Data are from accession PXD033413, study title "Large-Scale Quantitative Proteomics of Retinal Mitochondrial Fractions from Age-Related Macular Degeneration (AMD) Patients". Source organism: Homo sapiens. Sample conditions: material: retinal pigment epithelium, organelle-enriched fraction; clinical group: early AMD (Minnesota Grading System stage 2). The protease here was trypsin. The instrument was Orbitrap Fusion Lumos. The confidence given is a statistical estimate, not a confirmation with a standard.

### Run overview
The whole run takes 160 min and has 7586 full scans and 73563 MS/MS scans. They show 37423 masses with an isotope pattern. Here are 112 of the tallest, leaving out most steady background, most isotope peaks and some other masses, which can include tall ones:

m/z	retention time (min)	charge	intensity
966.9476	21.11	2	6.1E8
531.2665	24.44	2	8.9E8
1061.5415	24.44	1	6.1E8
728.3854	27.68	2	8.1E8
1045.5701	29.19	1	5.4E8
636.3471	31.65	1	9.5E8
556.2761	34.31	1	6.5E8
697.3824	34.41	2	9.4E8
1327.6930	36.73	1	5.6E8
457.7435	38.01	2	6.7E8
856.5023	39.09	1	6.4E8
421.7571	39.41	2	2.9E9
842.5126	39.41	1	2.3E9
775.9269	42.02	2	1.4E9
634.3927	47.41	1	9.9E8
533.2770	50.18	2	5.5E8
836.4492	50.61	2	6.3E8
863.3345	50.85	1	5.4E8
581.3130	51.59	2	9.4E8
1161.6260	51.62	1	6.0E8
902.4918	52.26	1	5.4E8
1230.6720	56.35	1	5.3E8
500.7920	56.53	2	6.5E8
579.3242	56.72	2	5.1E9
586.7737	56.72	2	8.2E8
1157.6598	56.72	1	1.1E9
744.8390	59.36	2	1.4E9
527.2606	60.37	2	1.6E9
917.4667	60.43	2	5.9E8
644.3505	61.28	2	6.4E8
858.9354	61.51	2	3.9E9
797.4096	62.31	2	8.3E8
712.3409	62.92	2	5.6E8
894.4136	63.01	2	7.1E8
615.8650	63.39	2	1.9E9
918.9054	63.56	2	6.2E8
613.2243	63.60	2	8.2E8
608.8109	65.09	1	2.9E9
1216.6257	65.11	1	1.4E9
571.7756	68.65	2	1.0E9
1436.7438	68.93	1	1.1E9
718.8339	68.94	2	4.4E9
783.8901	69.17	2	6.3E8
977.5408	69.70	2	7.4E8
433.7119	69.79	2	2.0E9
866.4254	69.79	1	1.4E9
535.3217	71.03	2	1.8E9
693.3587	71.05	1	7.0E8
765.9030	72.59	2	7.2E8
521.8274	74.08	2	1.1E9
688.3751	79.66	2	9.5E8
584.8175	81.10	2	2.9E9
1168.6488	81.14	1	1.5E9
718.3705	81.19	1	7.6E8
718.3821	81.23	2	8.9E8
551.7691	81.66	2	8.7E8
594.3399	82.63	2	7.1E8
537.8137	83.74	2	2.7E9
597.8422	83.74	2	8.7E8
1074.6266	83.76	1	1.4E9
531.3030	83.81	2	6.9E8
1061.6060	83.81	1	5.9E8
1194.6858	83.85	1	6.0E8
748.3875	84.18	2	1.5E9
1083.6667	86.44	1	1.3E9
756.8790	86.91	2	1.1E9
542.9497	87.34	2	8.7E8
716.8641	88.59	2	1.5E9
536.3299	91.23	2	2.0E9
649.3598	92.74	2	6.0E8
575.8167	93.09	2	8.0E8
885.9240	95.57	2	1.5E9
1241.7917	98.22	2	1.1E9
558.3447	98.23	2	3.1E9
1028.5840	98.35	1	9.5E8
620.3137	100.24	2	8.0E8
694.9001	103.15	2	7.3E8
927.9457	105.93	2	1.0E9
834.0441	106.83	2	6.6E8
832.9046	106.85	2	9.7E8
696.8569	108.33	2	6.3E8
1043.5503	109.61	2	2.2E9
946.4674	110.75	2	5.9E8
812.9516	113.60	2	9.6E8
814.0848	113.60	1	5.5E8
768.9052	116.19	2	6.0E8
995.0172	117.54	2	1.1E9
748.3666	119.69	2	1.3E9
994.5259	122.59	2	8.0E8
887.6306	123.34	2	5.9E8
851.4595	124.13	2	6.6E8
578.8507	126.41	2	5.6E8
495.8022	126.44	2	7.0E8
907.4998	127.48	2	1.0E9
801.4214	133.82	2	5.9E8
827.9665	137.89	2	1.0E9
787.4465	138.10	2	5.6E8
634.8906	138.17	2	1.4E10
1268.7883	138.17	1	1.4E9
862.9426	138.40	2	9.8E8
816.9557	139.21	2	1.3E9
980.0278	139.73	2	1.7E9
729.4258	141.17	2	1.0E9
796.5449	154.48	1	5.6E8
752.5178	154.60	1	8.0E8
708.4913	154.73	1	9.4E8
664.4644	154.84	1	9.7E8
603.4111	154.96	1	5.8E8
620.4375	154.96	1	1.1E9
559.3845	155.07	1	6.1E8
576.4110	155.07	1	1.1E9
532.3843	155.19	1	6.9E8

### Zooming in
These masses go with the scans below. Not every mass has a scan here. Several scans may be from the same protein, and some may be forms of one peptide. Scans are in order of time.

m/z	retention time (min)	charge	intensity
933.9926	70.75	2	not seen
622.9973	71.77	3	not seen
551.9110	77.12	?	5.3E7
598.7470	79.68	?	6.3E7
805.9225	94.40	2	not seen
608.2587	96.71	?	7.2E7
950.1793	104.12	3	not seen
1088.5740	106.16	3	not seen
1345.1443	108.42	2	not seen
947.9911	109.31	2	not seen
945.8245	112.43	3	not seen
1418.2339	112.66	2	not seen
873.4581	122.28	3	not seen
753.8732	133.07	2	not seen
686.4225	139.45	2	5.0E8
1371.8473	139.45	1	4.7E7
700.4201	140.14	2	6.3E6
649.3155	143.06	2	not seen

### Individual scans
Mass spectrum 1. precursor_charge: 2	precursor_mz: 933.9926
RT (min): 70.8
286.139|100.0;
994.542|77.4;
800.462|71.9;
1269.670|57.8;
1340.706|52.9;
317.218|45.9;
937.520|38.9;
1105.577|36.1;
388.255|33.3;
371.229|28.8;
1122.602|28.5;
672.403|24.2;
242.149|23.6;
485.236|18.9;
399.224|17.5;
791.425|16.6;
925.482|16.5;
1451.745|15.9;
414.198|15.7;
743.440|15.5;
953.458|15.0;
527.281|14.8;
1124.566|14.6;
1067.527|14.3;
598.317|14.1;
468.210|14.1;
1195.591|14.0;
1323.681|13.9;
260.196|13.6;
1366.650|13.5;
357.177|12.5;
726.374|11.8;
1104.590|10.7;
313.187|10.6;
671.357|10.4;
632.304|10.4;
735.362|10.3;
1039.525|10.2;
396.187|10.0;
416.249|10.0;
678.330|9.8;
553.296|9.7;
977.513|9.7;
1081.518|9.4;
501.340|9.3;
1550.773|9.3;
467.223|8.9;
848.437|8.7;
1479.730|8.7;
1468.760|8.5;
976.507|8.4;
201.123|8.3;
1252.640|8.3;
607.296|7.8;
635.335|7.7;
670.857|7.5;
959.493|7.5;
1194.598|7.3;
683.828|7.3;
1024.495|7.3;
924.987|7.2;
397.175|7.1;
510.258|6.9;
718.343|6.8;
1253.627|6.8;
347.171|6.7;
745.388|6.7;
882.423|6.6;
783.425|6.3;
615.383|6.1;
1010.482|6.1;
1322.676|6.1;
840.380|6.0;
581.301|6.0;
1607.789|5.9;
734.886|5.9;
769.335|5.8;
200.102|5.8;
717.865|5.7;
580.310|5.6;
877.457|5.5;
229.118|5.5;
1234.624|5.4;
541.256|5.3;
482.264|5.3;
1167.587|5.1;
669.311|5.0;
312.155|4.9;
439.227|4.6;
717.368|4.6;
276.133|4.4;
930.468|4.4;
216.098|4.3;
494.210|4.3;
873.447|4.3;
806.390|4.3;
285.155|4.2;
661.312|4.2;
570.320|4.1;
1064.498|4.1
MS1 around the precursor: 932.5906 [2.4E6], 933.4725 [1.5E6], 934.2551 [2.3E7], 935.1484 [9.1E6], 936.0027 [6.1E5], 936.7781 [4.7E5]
Fragment matches: 200.102 = internal-QA, 201.123 = internal-DL-CO, 229.118 = internal-DL, 242.149 = internal-LQ, 260.196 = y_2, 276.133 = internal-FQ, 285.155 = internal-GNL, 286.139 = b_3, 313.187 = internal-LQA, 317.218 = y_3, 347.171 = internal-QAF, 357.177 = internal-DLQ, 371.229 = y_4-NH3, 388.255 = y_4, 399.224 = b_4, 414.198 = internal-GDLQ, 501.340 = y_5, 510.258 = b_5-NH3, 527.281 = b_5, 553.296 = y_12-NH3 2+, 570.320 = a_6, 580.310 = b_6-H2O, 598.317 = b_6, 615.383 = y_6, 635.335 = y_13 2+, 670.857 = y_14 2+, 671.357 = y_14 2+ M+1, 672.403 = y_7, 683.828 = b_14 2+, 726.374 = y_15-NH3 2+, 734.886 = y_15 2+, 743.440 = y_8, 745.388 = b_7, 791.425 = y_16 2+, 800.462 = y_9, 873.447 = b_8, 877.457 = y_18 2+, 924.987 = prec-H2O 2+, 925.482 = prec-NH3 2+, 930.468 = b_9, 937.520 = y_10, 977.513 = y_11-NH3, 994.542 = y_11, 1039.525 = a_10, 1067.527 = b_10, 1105.577 = y_12-NH3, 1122.602 = y_12, 1167.587 = a_12, 1195.591 = b_12, 1252.640 = y_13-NH3, 1269.670 = y_13, 1323.681 = y_14-NH3, 1340.706 = y_14, 1366.650 = b_14, 1451.745 = y_15-NH3, 1468.760 = y_15, 1479.730 = b_15, 1550.773 = b_16, 1607.789 = b_17
Candidate sequences: {"IGDLQAFQGHGAGNLAGLK": 0.99}

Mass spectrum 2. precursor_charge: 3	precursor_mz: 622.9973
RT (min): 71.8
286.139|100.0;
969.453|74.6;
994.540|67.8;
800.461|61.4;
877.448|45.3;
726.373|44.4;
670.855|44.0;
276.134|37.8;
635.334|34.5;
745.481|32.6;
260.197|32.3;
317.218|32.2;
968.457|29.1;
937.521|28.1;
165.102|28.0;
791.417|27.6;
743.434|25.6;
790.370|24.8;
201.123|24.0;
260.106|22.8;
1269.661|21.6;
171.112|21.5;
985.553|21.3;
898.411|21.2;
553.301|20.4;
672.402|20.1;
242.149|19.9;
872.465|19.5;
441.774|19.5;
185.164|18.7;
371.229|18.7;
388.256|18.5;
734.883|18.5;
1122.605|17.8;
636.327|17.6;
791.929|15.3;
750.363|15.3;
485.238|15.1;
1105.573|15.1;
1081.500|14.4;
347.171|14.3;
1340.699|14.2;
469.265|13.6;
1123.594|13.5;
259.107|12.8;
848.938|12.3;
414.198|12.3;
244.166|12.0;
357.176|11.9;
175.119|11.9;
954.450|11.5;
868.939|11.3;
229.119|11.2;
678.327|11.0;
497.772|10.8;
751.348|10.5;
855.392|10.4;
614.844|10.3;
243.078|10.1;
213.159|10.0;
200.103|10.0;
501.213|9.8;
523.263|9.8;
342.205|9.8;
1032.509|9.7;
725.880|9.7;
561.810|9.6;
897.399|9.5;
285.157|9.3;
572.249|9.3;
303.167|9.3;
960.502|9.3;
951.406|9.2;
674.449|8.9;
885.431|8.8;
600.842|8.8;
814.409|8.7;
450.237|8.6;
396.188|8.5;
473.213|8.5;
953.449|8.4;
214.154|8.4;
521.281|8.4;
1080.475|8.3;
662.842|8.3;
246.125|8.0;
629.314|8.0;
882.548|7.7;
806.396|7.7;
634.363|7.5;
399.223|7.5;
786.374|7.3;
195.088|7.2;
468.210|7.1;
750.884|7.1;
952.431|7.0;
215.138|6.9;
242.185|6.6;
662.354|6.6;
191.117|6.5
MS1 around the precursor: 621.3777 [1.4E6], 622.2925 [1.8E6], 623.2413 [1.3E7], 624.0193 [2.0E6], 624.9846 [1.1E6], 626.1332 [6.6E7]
Same neutral mass as scan 1, in a different charge state. Shared peaks include that scan's y_12, y_13, y_13 2+, y_14, y_14 2+, y_15 2+, y_16 2+ and y_18 2+.
Fragment matches: 171.112 = b_2, 195.088 = internal-GH, 200.103 = internal-QA, 201.123 = internal-DL-CO, 214.154 = internal-LQ-CO, 229.119 = internal-DL, 242.149 = internal-LQ, 242.185 = y_2-H2O, 260.197 = y_2, 276.134 = internal-FQ, 285.157 = internal-GNL, 286.139 = b_3, 317.218 = y_3, 347.171 = internal-QAF, 357.176 = internal-DLQ, 371.229 = y_4-NH3, 388.256 = y_4, 399.223 = b_4, 414.198 = internal-GDLQ, 469.265 = y_10 2+, 497.772 = y_11 2+, 561.810 = y_12 2+, 635.334 = y_13 2+, 670.855 = y_14 2+, 672.402 = y_7, 726.373 = y_15-NH3 2+, 734.883 = y_15 2+, 743.434 = y_8, 791.417 = y_16 2+, 800.461 = y_9, 848.938 = y_17 2+, 868.939 = y_18-NH3 2+, 877.448 = y_18 2+, 937.521 = y_10, 994.540 = y_11, 1105.573 = y_12-NH3, 1122.605 = y_12, 1269.661 = y_13, 1340.699 = y_14
Candidate sequences: {"IGDLQAFQGHGAGNLAGLK": 0.99}

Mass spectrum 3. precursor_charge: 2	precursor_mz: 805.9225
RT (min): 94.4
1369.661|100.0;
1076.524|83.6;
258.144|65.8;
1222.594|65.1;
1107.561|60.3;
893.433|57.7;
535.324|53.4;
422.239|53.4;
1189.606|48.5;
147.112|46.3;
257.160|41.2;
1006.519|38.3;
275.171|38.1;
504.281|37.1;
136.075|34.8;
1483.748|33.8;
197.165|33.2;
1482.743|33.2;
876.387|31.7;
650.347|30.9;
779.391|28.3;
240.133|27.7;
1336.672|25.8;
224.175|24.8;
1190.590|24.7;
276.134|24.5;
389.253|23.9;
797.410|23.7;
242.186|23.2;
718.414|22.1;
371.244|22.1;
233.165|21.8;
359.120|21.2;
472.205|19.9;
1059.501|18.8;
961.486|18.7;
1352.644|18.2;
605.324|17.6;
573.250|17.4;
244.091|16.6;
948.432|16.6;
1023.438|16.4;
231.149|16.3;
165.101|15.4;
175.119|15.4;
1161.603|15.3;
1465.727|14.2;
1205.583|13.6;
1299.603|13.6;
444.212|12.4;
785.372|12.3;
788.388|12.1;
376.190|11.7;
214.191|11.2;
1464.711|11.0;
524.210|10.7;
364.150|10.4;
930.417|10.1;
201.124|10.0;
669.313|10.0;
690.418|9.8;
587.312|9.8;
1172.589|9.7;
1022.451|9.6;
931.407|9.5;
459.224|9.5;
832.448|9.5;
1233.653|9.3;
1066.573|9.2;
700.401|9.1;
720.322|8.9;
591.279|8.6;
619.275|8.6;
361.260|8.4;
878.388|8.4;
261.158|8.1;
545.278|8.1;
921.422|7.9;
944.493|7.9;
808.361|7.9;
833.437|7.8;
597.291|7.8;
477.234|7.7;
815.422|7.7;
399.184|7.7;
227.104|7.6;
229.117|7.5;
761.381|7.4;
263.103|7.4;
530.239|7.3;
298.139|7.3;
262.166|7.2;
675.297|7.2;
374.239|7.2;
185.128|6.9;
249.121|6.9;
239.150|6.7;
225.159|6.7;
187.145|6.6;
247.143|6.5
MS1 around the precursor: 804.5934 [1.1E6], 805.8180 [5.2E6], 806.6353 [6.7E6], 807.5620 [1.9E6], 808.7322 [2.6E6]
Fragment matches: 147.112 = y_1, 201.124 = internal-DL-CO, 214.191 = a_2, 224.175 = b_2-H2O, 225.159 = b_2-NH3, 229.117 = internal-DL, 233.165 = internal-LF-CO, 242.186 = b_2, 244.091 = internal-NE, 257.160 = y_2-H2O, 258.144 = y_2-NH3, 261.158 = internal-LF, 263.103 = internal-FD, 275.171 = y_2, 276.134 = internal-FQ, 359.120 = internal-NED, 361.260 = a_3, 364.150 = internal-FDT, 371.244 = b_3-H2O, 389.253 = b_3, 422.239 = y_3, 472.205 = internal-LNED, 477.234 = internal-LFDT, 504.281 = b_4, 535.324 = y_4, 545.278 = y_9-H2O 2+, 587.312 = b_5-H2O, 605.324 = b_5, 650.347 = y_5, 690.418 = a_6, 700.401 = b_6-H2O, 718.414 = b_6, 761.381 = y_6-H2O, 779.391 = y_6, 797.410 = prec-NH3 2+, 815.422 = b_7-NH3, 832.448 = b_7, 893.433 = y_7, 961.486 = b_8, 1006.519 = y_8, 1059.501 = b_9-NH3, 1076.524 = b_9, 1107.561 = y_9, 1172.589 = b_10-NH3, 1189.606 = b_10, 1222.594 = y_10, 1336.672 = b_11, 1352.644 = y_11-NH3, 1369.661 = y_11, 1465.727 = y_12-NH3, 1482.743 = y_12, 1483.748 = y_12 M+1
Candidate sequences: {"KLFDTLNEDLFQK": 0.99}

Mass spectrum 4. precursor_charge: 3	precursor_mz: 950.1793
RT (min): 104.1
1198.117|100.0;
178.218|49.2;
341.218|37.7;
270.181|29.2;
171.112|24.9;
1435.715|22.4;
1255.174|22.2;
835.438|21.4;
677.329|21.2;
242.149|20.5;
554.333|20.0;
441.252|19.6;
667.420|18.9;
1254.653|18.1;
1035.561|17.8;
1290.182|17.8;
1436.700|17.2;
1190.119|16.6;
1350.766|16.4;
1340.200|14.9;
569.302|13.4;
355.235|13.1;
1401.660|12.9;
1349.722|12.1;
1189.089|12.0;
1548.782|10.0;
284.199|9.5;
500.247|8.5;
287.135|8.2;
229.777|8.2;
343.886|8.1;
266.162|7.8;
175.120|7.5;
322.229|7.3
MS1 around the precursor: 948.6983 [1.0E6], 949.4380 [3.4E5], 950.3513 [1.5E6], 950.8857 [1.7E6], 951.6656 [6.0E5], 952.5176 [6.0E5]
Fragment matches: none made
Candidate sequences: unidentified

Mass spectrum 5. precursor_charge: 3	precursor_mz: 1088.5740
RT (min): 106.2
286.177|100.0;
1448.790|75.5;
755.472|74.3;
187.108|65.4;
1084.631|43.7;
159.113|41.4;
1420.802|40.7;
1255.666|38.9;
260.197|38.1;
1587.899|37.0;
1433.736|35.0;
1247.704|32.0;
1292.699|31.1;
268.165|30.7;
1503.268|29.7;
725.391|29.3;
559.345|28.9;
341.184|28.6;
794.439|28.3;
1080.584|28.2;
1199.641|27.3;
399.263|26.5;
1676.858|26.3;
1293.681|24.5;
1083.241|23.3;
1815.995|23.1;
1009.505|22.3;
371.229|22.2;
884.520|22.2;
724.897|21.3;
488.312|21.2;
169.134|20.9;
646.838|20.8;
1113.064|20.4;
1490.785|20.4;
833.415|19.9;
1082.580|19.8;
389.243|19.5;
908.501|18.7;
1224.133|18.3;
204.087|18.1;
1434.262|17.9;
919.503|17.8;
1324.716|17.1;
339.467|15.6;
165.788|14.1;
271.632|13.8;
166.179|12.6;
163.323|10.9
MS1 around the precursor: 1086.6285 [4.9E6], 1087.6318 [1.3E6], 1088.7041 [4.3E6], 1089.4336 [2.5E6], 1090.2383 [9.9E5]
Fragment matches: 159.113 = a_2, 187.108 = b_2, 260.197 = y_2, 268.165 = b_3-H2O, 286.177 = b_3, 341.184 = internal-PDK, 371.229 = y_3-H2O, 389.243 = y_3, 399.263 = b_4, 488.312 = y_4, 559.345 = y_5, 646.838 = b_12 2+, 724.897 = b_14 2+, 755.472 = y_7, 794.439 = y_14 2+, 884.520 = y_8, 908.501 = y_16 2+, 1080.584 = b_10, 1082.580 = prec-H2O 3+, 1084.631 = y_10, 1247.704 = y_11, 1255.666 = y_23 2+, 1292.699 = b_12, 1448.790 = b_14, 1490.785 = y_13, 1587.899 = y_14, 1676.858 = b_16, 1815.995 = y_16
Candidate sequences: {"SVVLMSHLGRPDGVPMPDKYSLEPVAVELK": 0.99}

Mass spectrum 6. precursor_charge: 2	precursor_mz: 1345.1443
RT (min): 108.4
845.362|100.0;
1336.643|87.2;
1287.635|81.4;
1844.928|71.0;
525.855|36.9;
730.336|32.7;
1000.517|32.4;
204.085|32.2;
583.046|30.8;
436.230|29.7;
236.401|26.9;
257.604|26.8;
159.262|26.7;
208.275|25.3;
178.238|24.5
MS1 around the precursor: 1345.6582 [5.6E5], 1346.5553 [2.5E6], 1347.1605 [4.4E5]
Fragment matches: 436.230 = y_3, 730.336 = b_6, 845.362 = b_7, 1287.635 = y_24 2+, 1336.643 = prec-NH3 2+, 1844.928 = y_18
Candidate sequences: {"DSEELRDPAGPGTLIMATGVQDFNR": 0.60}

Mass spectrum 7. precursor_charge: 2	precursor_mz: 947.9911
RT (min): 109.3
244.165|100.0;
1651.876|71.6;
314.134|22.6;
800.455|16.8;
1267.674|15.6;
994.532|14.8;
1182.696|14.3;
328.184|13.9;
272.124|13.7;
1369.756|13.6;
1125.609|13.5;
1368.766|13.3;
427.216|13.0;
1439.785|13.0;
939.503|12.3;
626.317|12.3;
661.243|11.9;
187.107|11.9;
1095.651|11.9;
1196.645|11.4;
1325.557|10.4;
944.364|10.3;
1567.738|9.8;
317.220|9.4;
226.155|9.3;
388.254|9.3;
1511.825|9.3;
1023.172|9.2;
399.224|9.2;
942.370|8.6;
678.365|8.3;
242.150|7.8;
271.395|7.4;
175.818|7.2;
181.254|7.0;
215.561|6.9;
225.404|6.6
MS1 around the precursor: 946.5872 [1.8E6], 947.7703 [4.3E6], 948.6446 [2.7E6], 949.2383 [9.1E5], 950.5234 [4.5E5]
Fragment matches: 314.134 = b_3, 317.220 = y_3, 388.254 = y_4, 399.224 = a_4, 427.216 = b_4, 626.317 = b_6, 800.455 = y_9, 994.532 = y_11
Candidate sequences: {"[+27.9949]-IGDLQAFQGHGAGNLAGLK": 0.40}

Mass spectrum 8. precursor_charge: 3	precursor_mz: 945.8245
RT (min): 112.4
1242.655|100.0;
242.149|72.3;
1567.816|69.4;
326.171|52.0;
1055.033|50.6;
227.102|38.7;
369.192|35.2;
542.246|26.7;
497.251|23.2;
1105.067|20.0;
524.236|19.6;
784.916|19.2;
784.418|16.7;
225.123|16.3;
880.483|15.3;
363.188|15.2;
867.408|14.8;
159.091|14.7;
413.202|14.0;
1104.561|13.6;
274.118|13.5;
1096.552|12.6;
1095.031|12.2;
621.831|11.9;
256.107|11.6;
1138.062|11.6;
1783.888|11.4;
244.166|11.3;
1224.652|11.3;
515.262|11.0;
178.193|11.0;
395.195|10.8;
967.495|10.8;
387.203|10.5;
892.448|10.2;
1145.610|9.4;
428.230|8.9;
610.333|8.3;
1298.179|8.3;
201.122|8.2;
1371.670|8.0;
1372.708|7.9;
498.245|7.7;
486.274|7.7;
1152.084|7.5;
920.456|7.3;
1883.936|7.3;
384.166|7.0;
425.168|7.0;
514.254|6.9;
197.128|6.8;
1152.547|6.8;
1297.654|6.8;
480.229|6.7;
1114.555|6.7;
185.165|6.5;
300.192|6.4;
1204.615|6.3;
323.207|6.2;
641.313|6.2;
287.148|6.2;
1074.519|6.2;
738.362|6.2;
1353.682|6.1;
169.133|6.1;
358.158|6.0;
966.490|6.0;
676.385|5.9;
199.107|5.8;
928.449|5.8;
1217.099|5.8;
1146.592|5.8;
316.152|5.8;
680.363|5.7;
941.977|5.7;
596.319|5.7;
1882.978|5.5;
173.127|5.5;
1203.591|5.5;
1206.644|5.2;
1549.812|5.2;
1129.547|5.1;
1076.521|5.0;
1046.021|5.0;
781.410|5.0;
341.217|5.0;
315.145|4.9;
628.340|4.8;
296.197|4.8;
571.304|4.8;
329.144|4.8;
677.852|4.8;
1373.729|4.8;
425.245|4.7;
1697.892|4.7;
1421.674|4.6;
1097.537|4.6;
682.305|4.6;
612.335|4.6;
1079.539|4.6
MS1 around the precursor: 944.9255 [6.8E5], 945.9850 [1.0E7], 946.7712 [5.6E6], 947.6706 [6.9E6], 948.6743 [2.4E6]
Fragment matches: 159.091 = immonium W, 169.133 = internal-VP-CO, 173.127 = internal-SI-CO, 197.128 = internal-VP, 199.107 = internal-PE-CO, 201.122 = internal-SI, 225.123 = b_2-NH3, 227.102 = internal-PE, 242.149 = b_2, 256.107 = internal-WS-H2O, 274.118 = internal-WS, 287.148 = internal-QW-CO, 300.192 = internal-SIV, 315.145 = internal-QW, 316.152 = internal-EVS, 323.207 = internal-PPK, 326.171 = internal-VPE, 358.158 = internal-EDL, 363.188 = y_3, 387.203 = y_7-H2O 2+, 413.202 = internal-PEVS, 428.230 = b_3, 497.251 = b_4-H2O, 515.262 = b_4, 542.246 = internal-PEVSE, 610.333 = b_5-H2O, 621.831 = y_11 2+, 628.340 = b_5, 676.385 = y_6, 677.852 = y_12-NH3 2+, 680.363 = internal-PPKEDL, 784.418 = y_14 2+, 784.916 = y_14 2+ M+1, 892.448 = y_16 2+, 920.456 = y_8, 941.977 = y_17 2+, 1046.021 = y_19-H2O 2+, 1055.033 = y_19 2+, 1104.561 = y_20 2+, 1105.067 = y_20 2+ M+1, 1145.610 = y_10, 1152.084 = y_21-H2O 2+, 1204.615 = y_22 2+, 1224.652 = y_11-H2O, 1242.655 = y_11, 1297.654 = y_23 2+, 1353.682 = y_12-H2O, 1549.812 = y_14-H2O, 1567.816 = y_14, 1783.888 = y_16, 1882.978 = y_17
Candidate sequences: {"IQWSIVPEVSEPVEPPKEDLTVSEK": 0.99}

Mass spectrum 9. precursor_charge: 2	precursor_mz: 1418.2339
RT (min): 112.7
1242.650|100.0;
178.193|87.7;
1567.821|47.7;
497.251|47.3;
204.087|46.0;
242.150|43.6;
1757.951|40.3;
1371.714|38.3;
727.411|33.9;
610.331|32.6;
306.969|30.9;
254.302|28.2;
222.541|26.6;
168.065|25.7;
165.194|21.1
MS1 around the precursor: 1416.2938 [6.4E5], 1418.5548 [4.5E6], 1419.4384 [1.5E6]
The same neutral mass as scan 8, at another charge and at about the same time. Shared peaks include that scan's b_2, y_11 and y_14.
Fragment matches: 242.150 = b_2, 497.251 = b_4-H2O, 610.331 = b_5-H2O, 727.411 = b_6, 1242.650 = y_11, 1371.714 = y_12, 1567.821 = y_14
Candidate sequences: {"IQWSIVPEVSEPVEPPKEDLTVSEK": 0.60}

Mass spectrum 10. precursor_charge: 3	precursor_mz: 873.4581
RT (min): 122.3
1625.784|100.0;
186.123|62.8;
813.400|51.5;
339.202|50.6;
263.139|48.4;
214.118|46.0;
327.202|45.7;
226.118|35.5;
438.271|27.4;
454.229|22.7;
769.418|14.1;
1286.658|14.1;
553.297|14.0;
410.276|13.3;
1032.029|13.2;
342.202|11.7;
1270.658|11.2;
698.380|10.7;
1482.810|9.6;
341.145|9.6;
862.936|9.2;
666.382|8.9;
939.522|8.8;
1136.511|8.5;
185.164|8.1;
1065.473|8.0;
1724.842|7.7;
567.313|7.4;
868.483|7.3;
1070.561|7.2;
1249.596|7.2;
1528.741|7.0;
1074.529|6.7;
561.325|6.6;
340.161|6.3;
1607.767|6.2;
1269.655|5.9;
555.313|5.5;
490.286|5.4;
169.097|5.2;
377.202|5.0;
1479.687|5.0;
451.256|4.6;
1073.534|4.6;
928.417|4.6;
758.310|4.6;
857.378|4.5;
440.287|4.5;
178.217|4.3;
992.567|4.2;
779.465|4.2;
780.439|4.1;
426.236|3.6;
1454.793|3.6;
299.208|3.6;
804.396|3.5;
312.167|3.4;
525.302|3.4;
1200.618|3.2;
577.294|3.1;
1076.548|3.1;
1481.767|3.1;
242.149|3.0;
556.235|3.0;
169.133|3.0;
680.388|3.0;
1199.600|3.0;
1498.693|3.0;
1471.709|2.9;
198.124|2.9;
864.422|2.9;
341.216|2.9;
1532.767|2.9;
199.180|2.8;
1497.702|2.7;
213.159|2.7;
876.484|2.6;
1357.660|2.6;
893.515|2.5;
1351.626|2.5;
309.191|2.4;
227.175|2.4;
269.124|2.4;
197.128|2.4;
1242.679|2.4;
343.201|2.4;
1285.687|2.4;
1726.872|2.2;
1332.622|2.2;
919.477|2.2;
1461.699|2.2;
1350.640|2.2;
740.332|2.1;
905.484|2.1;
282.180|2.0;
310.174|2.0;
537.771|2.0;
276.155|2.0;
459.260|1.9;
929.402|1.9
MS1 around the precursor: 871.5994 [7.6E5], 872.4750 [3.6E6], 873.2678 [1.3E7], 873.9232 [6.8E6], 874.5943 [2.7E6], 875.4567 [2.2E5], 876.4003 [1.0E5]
Fragment matches: none made
Candidate sequences: no reliable match
Several fragments fit a peptide of similar m/z: NVLLDPQLVPGGGASEMAVAHALTEK, 3+, precursor 873.12. Ions: 214.118 = b_2, 276.155 = y_2, 327.202 = b_3, 377.202 = y_3, 440.287 = b_4, 490.286 = y_4, 555.313 = b_5, 561.325 = y_5, 698.380 = y_6, 769.418 = y_7, 868.483 = y_8, 893.515 = b_8, 939.522 = y_9, 1070.561 = y_10, 1528.741 = y_16

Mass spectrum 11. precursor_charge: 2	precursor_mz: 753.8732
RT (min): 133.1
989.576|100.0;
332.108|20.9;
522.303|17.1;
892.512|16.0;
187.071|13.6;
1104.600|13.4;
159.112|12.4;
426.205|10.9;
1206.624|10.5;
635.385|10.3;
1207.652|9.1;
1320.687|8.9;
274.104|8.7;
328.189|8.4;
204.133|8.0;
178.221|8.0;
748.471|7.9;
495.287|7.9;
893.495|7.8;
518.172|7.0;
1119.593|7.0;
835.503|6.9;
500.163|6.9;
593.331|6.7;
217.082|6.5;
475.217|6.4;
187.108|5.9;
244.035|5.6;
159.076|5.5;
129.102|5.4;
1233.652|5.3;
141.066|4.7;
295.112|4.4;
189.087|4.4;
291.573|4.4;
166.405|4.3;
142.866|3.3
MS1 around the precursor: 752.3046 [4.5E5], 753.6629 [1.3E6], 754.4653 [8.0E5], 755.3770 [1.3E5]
Fragment matches: 159.076 = a_2, 187.071 = b_2, 189.087 = internal-Q[+0.9840]S-CO, 217.082 = internal-Q[+0.9840]S, 274.104 = b_3, 332.108 = internal-SED, 495.287 = y_9 2+, 500.163 = b_5-H2O, 518.172 = b_5, 522.303 = y_4, 635.385 = y_5, 748.471 = y_6, 835.503 = y_7, 892.512 = y_8, 989.576 = y_9, 1104.600 = y_10, 1233.652 = y_11, 1320.687 = y_12
Candidate sequences: {"GQ[+0.9840]SEDPGSLLSLFR": 0.98}

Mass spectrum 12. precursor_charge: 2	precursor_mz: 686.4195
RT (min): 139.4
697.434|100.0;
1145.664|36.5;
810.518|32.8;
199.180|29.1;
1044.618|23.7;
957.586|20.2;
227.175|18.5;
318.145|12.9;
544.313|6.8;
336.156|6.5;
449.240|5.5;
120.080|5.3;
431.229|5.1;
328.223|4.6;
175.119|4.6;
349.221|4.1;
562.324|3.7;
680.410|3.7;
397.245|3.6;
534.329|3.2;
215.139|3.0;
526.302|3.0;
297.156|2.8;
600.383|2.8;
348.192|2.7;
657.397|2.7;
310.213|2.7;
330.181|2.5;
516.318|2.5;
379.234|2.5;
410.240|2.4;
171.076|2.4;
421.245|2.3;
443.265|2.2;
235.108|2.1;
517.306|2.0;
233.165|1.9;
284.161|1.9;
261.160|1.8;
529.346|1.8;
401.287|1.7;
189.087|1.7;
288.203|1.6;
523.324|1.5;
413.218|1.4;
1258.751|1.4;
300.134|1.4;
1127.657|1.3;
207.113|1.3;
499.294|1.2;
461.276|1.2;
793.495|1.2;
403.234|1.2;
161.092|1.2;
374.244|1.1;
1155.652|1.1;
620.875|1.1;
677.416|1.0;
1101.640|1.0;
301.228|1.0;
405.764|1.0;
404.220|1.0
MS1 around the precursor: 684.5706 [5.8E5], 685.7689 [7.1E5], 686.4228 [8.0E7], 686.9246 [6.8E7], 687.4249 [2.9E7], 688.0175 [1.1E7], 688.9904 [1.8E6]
Fragment matches: 120.080 = immonium F, 161.092 = internal-TS-CO, 171.076 = internal-TS-H2O, 175.119 = y_1, 189.087 = internal-TS, 199.180 = a_2, 207.113 = internal-SF-CO, 215.139 = internal-LT, 227.175 = b_2, 233.165 = internal-FL-CO, 235.108 = internal-SF, 261.160 = internal-FL, 288.203 = y_2, 297.156 = internal-PAQ, 310.213 = b_3-H2O, 318.145 = internal-TSF-H2O, 328.223 = b_3, 330.181 = internal-SFL-H2O, 336.156 = internal-TSF, 348.192 = internal-SFL, 349.221 = y_6 2+, 397.245 = b_4-H2O, 401.287 = y_3, 405.764 = y_7 2+, 410.240 = internal-LPAQ, 449.240 = internal-LTSF, 523.324 = internal-PAQLL, 529.346 = y_4, 534.329 = a_5, 544.313 = b_5-H2O, 562.324 = b_5, 600.383 = y_5, 620.875 = y_11-H2O 2+, 657.397 = b_6-H2O, 677.416 = prec-H2O 2+, 680.410 = y_6-NH3, 697.434 = y_6, 793.495 = y_7-NH3, 810.518 = y_7, 957.586 = y_8, 1044.618 = y_9, 1127.657 = y_10-H2O, 1145.664 = y_10, 1258.751 = y_11
Candidate sequences: {"LLTSFLPAQLLR": 0.99}

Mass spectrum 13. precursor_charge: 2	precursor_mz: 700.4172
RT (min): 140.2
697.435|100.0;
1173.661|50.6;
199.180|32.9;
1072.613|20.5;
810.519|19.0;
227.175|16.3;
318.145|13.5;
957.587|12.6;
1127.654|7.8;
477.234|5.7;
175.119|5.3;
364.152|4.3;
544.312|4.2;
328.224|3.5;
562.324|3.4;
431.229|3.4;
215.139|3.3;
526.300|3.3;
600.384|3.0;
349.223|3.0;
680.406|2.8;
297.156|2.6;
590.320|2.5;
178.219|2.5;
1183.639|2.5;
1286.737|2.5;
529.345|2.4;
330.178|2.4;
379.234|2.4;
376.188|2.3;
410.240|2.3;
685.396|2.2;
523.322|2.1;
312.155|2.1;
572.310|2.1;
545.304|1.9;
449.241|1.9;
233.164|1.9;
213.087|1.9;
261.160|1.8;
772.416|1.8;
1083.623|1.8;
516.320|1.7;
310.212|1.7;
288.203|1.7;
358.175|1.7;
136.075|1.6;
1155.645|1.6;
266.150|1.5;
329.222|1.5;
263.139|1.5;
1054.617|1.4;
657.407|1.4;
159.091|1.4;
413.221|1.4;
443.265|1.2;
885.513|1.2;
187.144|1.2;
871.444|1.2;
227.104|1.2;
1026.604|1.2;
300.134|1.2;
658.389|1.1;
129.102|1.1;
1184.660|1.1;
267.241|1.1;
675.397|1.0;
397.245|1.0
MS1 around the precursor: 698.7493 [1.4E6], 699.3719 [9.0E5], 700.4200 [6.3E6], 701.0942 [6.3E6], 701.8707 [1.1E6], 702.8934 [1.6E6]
Compared with scan 12, the neutral mass is about 28.00 Da heavier. Recurring here: that scan's y_1, y_2, y_4, y_5, y_6, y_6 2+, y_7 and y_8. Shifted by that mass: that scan's b_5 to 590.320, y_9 to 1072.613, y_10 to 1173.661, y_11 to 1286.737.
Fragment matches: 175.119 = y_1, 187.144 = internal-LT-CO, 199.180 = a_2, 215.139 = internal-LT, 227.175 = b_2, 233.164 = internal-FL-CO, 261.160 = internal-FL, 288.203 = y_2, 297.156 = internal-PAQ, 310.212 = b_3-H2O, 328.224 = b_3, 349.223 = y_6 2+, 358.175 = internal-S[+27.9949]FL-H2O, 364.152 = internal-TS[+27.9949]F, 376.188 = internal-S[+27.9949]FL, 410.240 = internal-LPAQ, 477.234 = internal-LTS[+27.9949]F, 523.322 = internal-PAQLL, 529.345 = y_4, 562.324 = a_5, 572.310 = b_5-H2O, 590.320 = b_5, 600.384 = y_5, 680.406 = y_6-NH3, 685.396 = b_6-H2O, 697.435 = y_6, 810.519 = y_7, 957.587 = y_8, 1072.613 = y_9, 1155.645 = y_10-H2O, 1173.661 = y_10, 1286.737 = y_11
Candidate sequences: {"LLTS[+27.9949]FLPAQLLR": 0.90}

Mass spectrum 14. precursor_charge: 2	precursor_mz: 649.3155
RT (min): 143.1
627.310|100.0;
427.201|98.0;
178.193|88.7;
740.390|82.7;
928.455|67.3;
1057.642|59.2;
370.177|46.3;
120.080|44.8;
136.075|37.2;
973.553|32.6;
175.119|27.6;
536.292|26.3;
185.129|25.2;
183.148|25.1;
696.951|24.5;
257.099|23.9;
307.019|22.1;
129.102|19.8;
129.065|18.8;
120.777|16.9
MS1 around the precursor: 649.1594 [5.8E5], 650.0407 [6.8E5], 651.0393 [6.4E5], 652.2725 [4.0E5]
Fragment matches: 136.075 = immonium Y, 175.119 = y_1, 257.099 = b_2, 370.177 = b_3, 427.201 = b_4, 627.310 = y_5, 740.390 = y_6, 928.455 = y_8
Candidate sequences: {"C[+39.9949]ILGMLSYTTR": 0.75}

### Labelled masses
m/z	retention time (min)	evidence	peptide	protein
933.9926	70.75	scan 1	IGDLQAFQGHGAGNLAGLK	SLC3A2
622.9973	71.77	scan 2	IGDLQAFQGHGAGNLAGLK	SLC3A2
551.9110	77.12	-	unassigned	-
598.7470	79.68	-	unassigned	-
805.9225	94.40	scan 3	KLFDTLNEDLFQK	HSPA13
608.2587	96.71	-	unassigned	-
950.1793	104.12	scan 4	unassigned	-
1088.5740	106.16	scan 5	SVVLMSHLGRPDGVPMPDKYSLEPVAVELK	PGK1
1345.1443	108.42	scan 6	DSEELRDPAGPGTLIMATGVQDFNR (uncertain)	GRAMD4, if the peptide is right
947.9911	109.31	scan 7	[+27.9949]-IGDLQAFQGHGAGNLAGLK (only a guess)	SLC3A2, if the peptide is right
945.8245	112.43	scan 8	IQWSIVPEVSEPVEPPKEDLTVSEK	GRAMD4
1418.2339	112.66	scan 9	IQWSIVPEVSEPVEPPKEDLTVSEK (uncertain)	GRAMD4, if the peptide is right
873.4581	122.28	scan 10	unassigned	-
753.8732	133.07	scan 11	GQ[+0.9840]SEDPGSLLSLFR	SLC3A2
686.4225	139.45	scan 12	LLTSFLPAQLLR	SLC3A2
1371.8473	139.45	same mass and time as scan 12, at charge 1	LLTSFLPAQLLR	SLC3A2
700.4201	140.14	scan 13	LLTS[+27.9949]FLPAQLLR	SLC3A2
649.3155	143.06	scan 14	C[+39.9949]ILGMLSYTTR (uncertain)	ABCC10, if the peptide is right

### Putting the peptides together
- Scans 1, 2, 11, 12 and 13: 3 peptides of Amino acid transporter heavy chain SLC3A2 (SLC3A2, P08195). These scans cover residues 227-245, 440-451 and 511-524 of its 630 residues. Scan 7 may belong here too.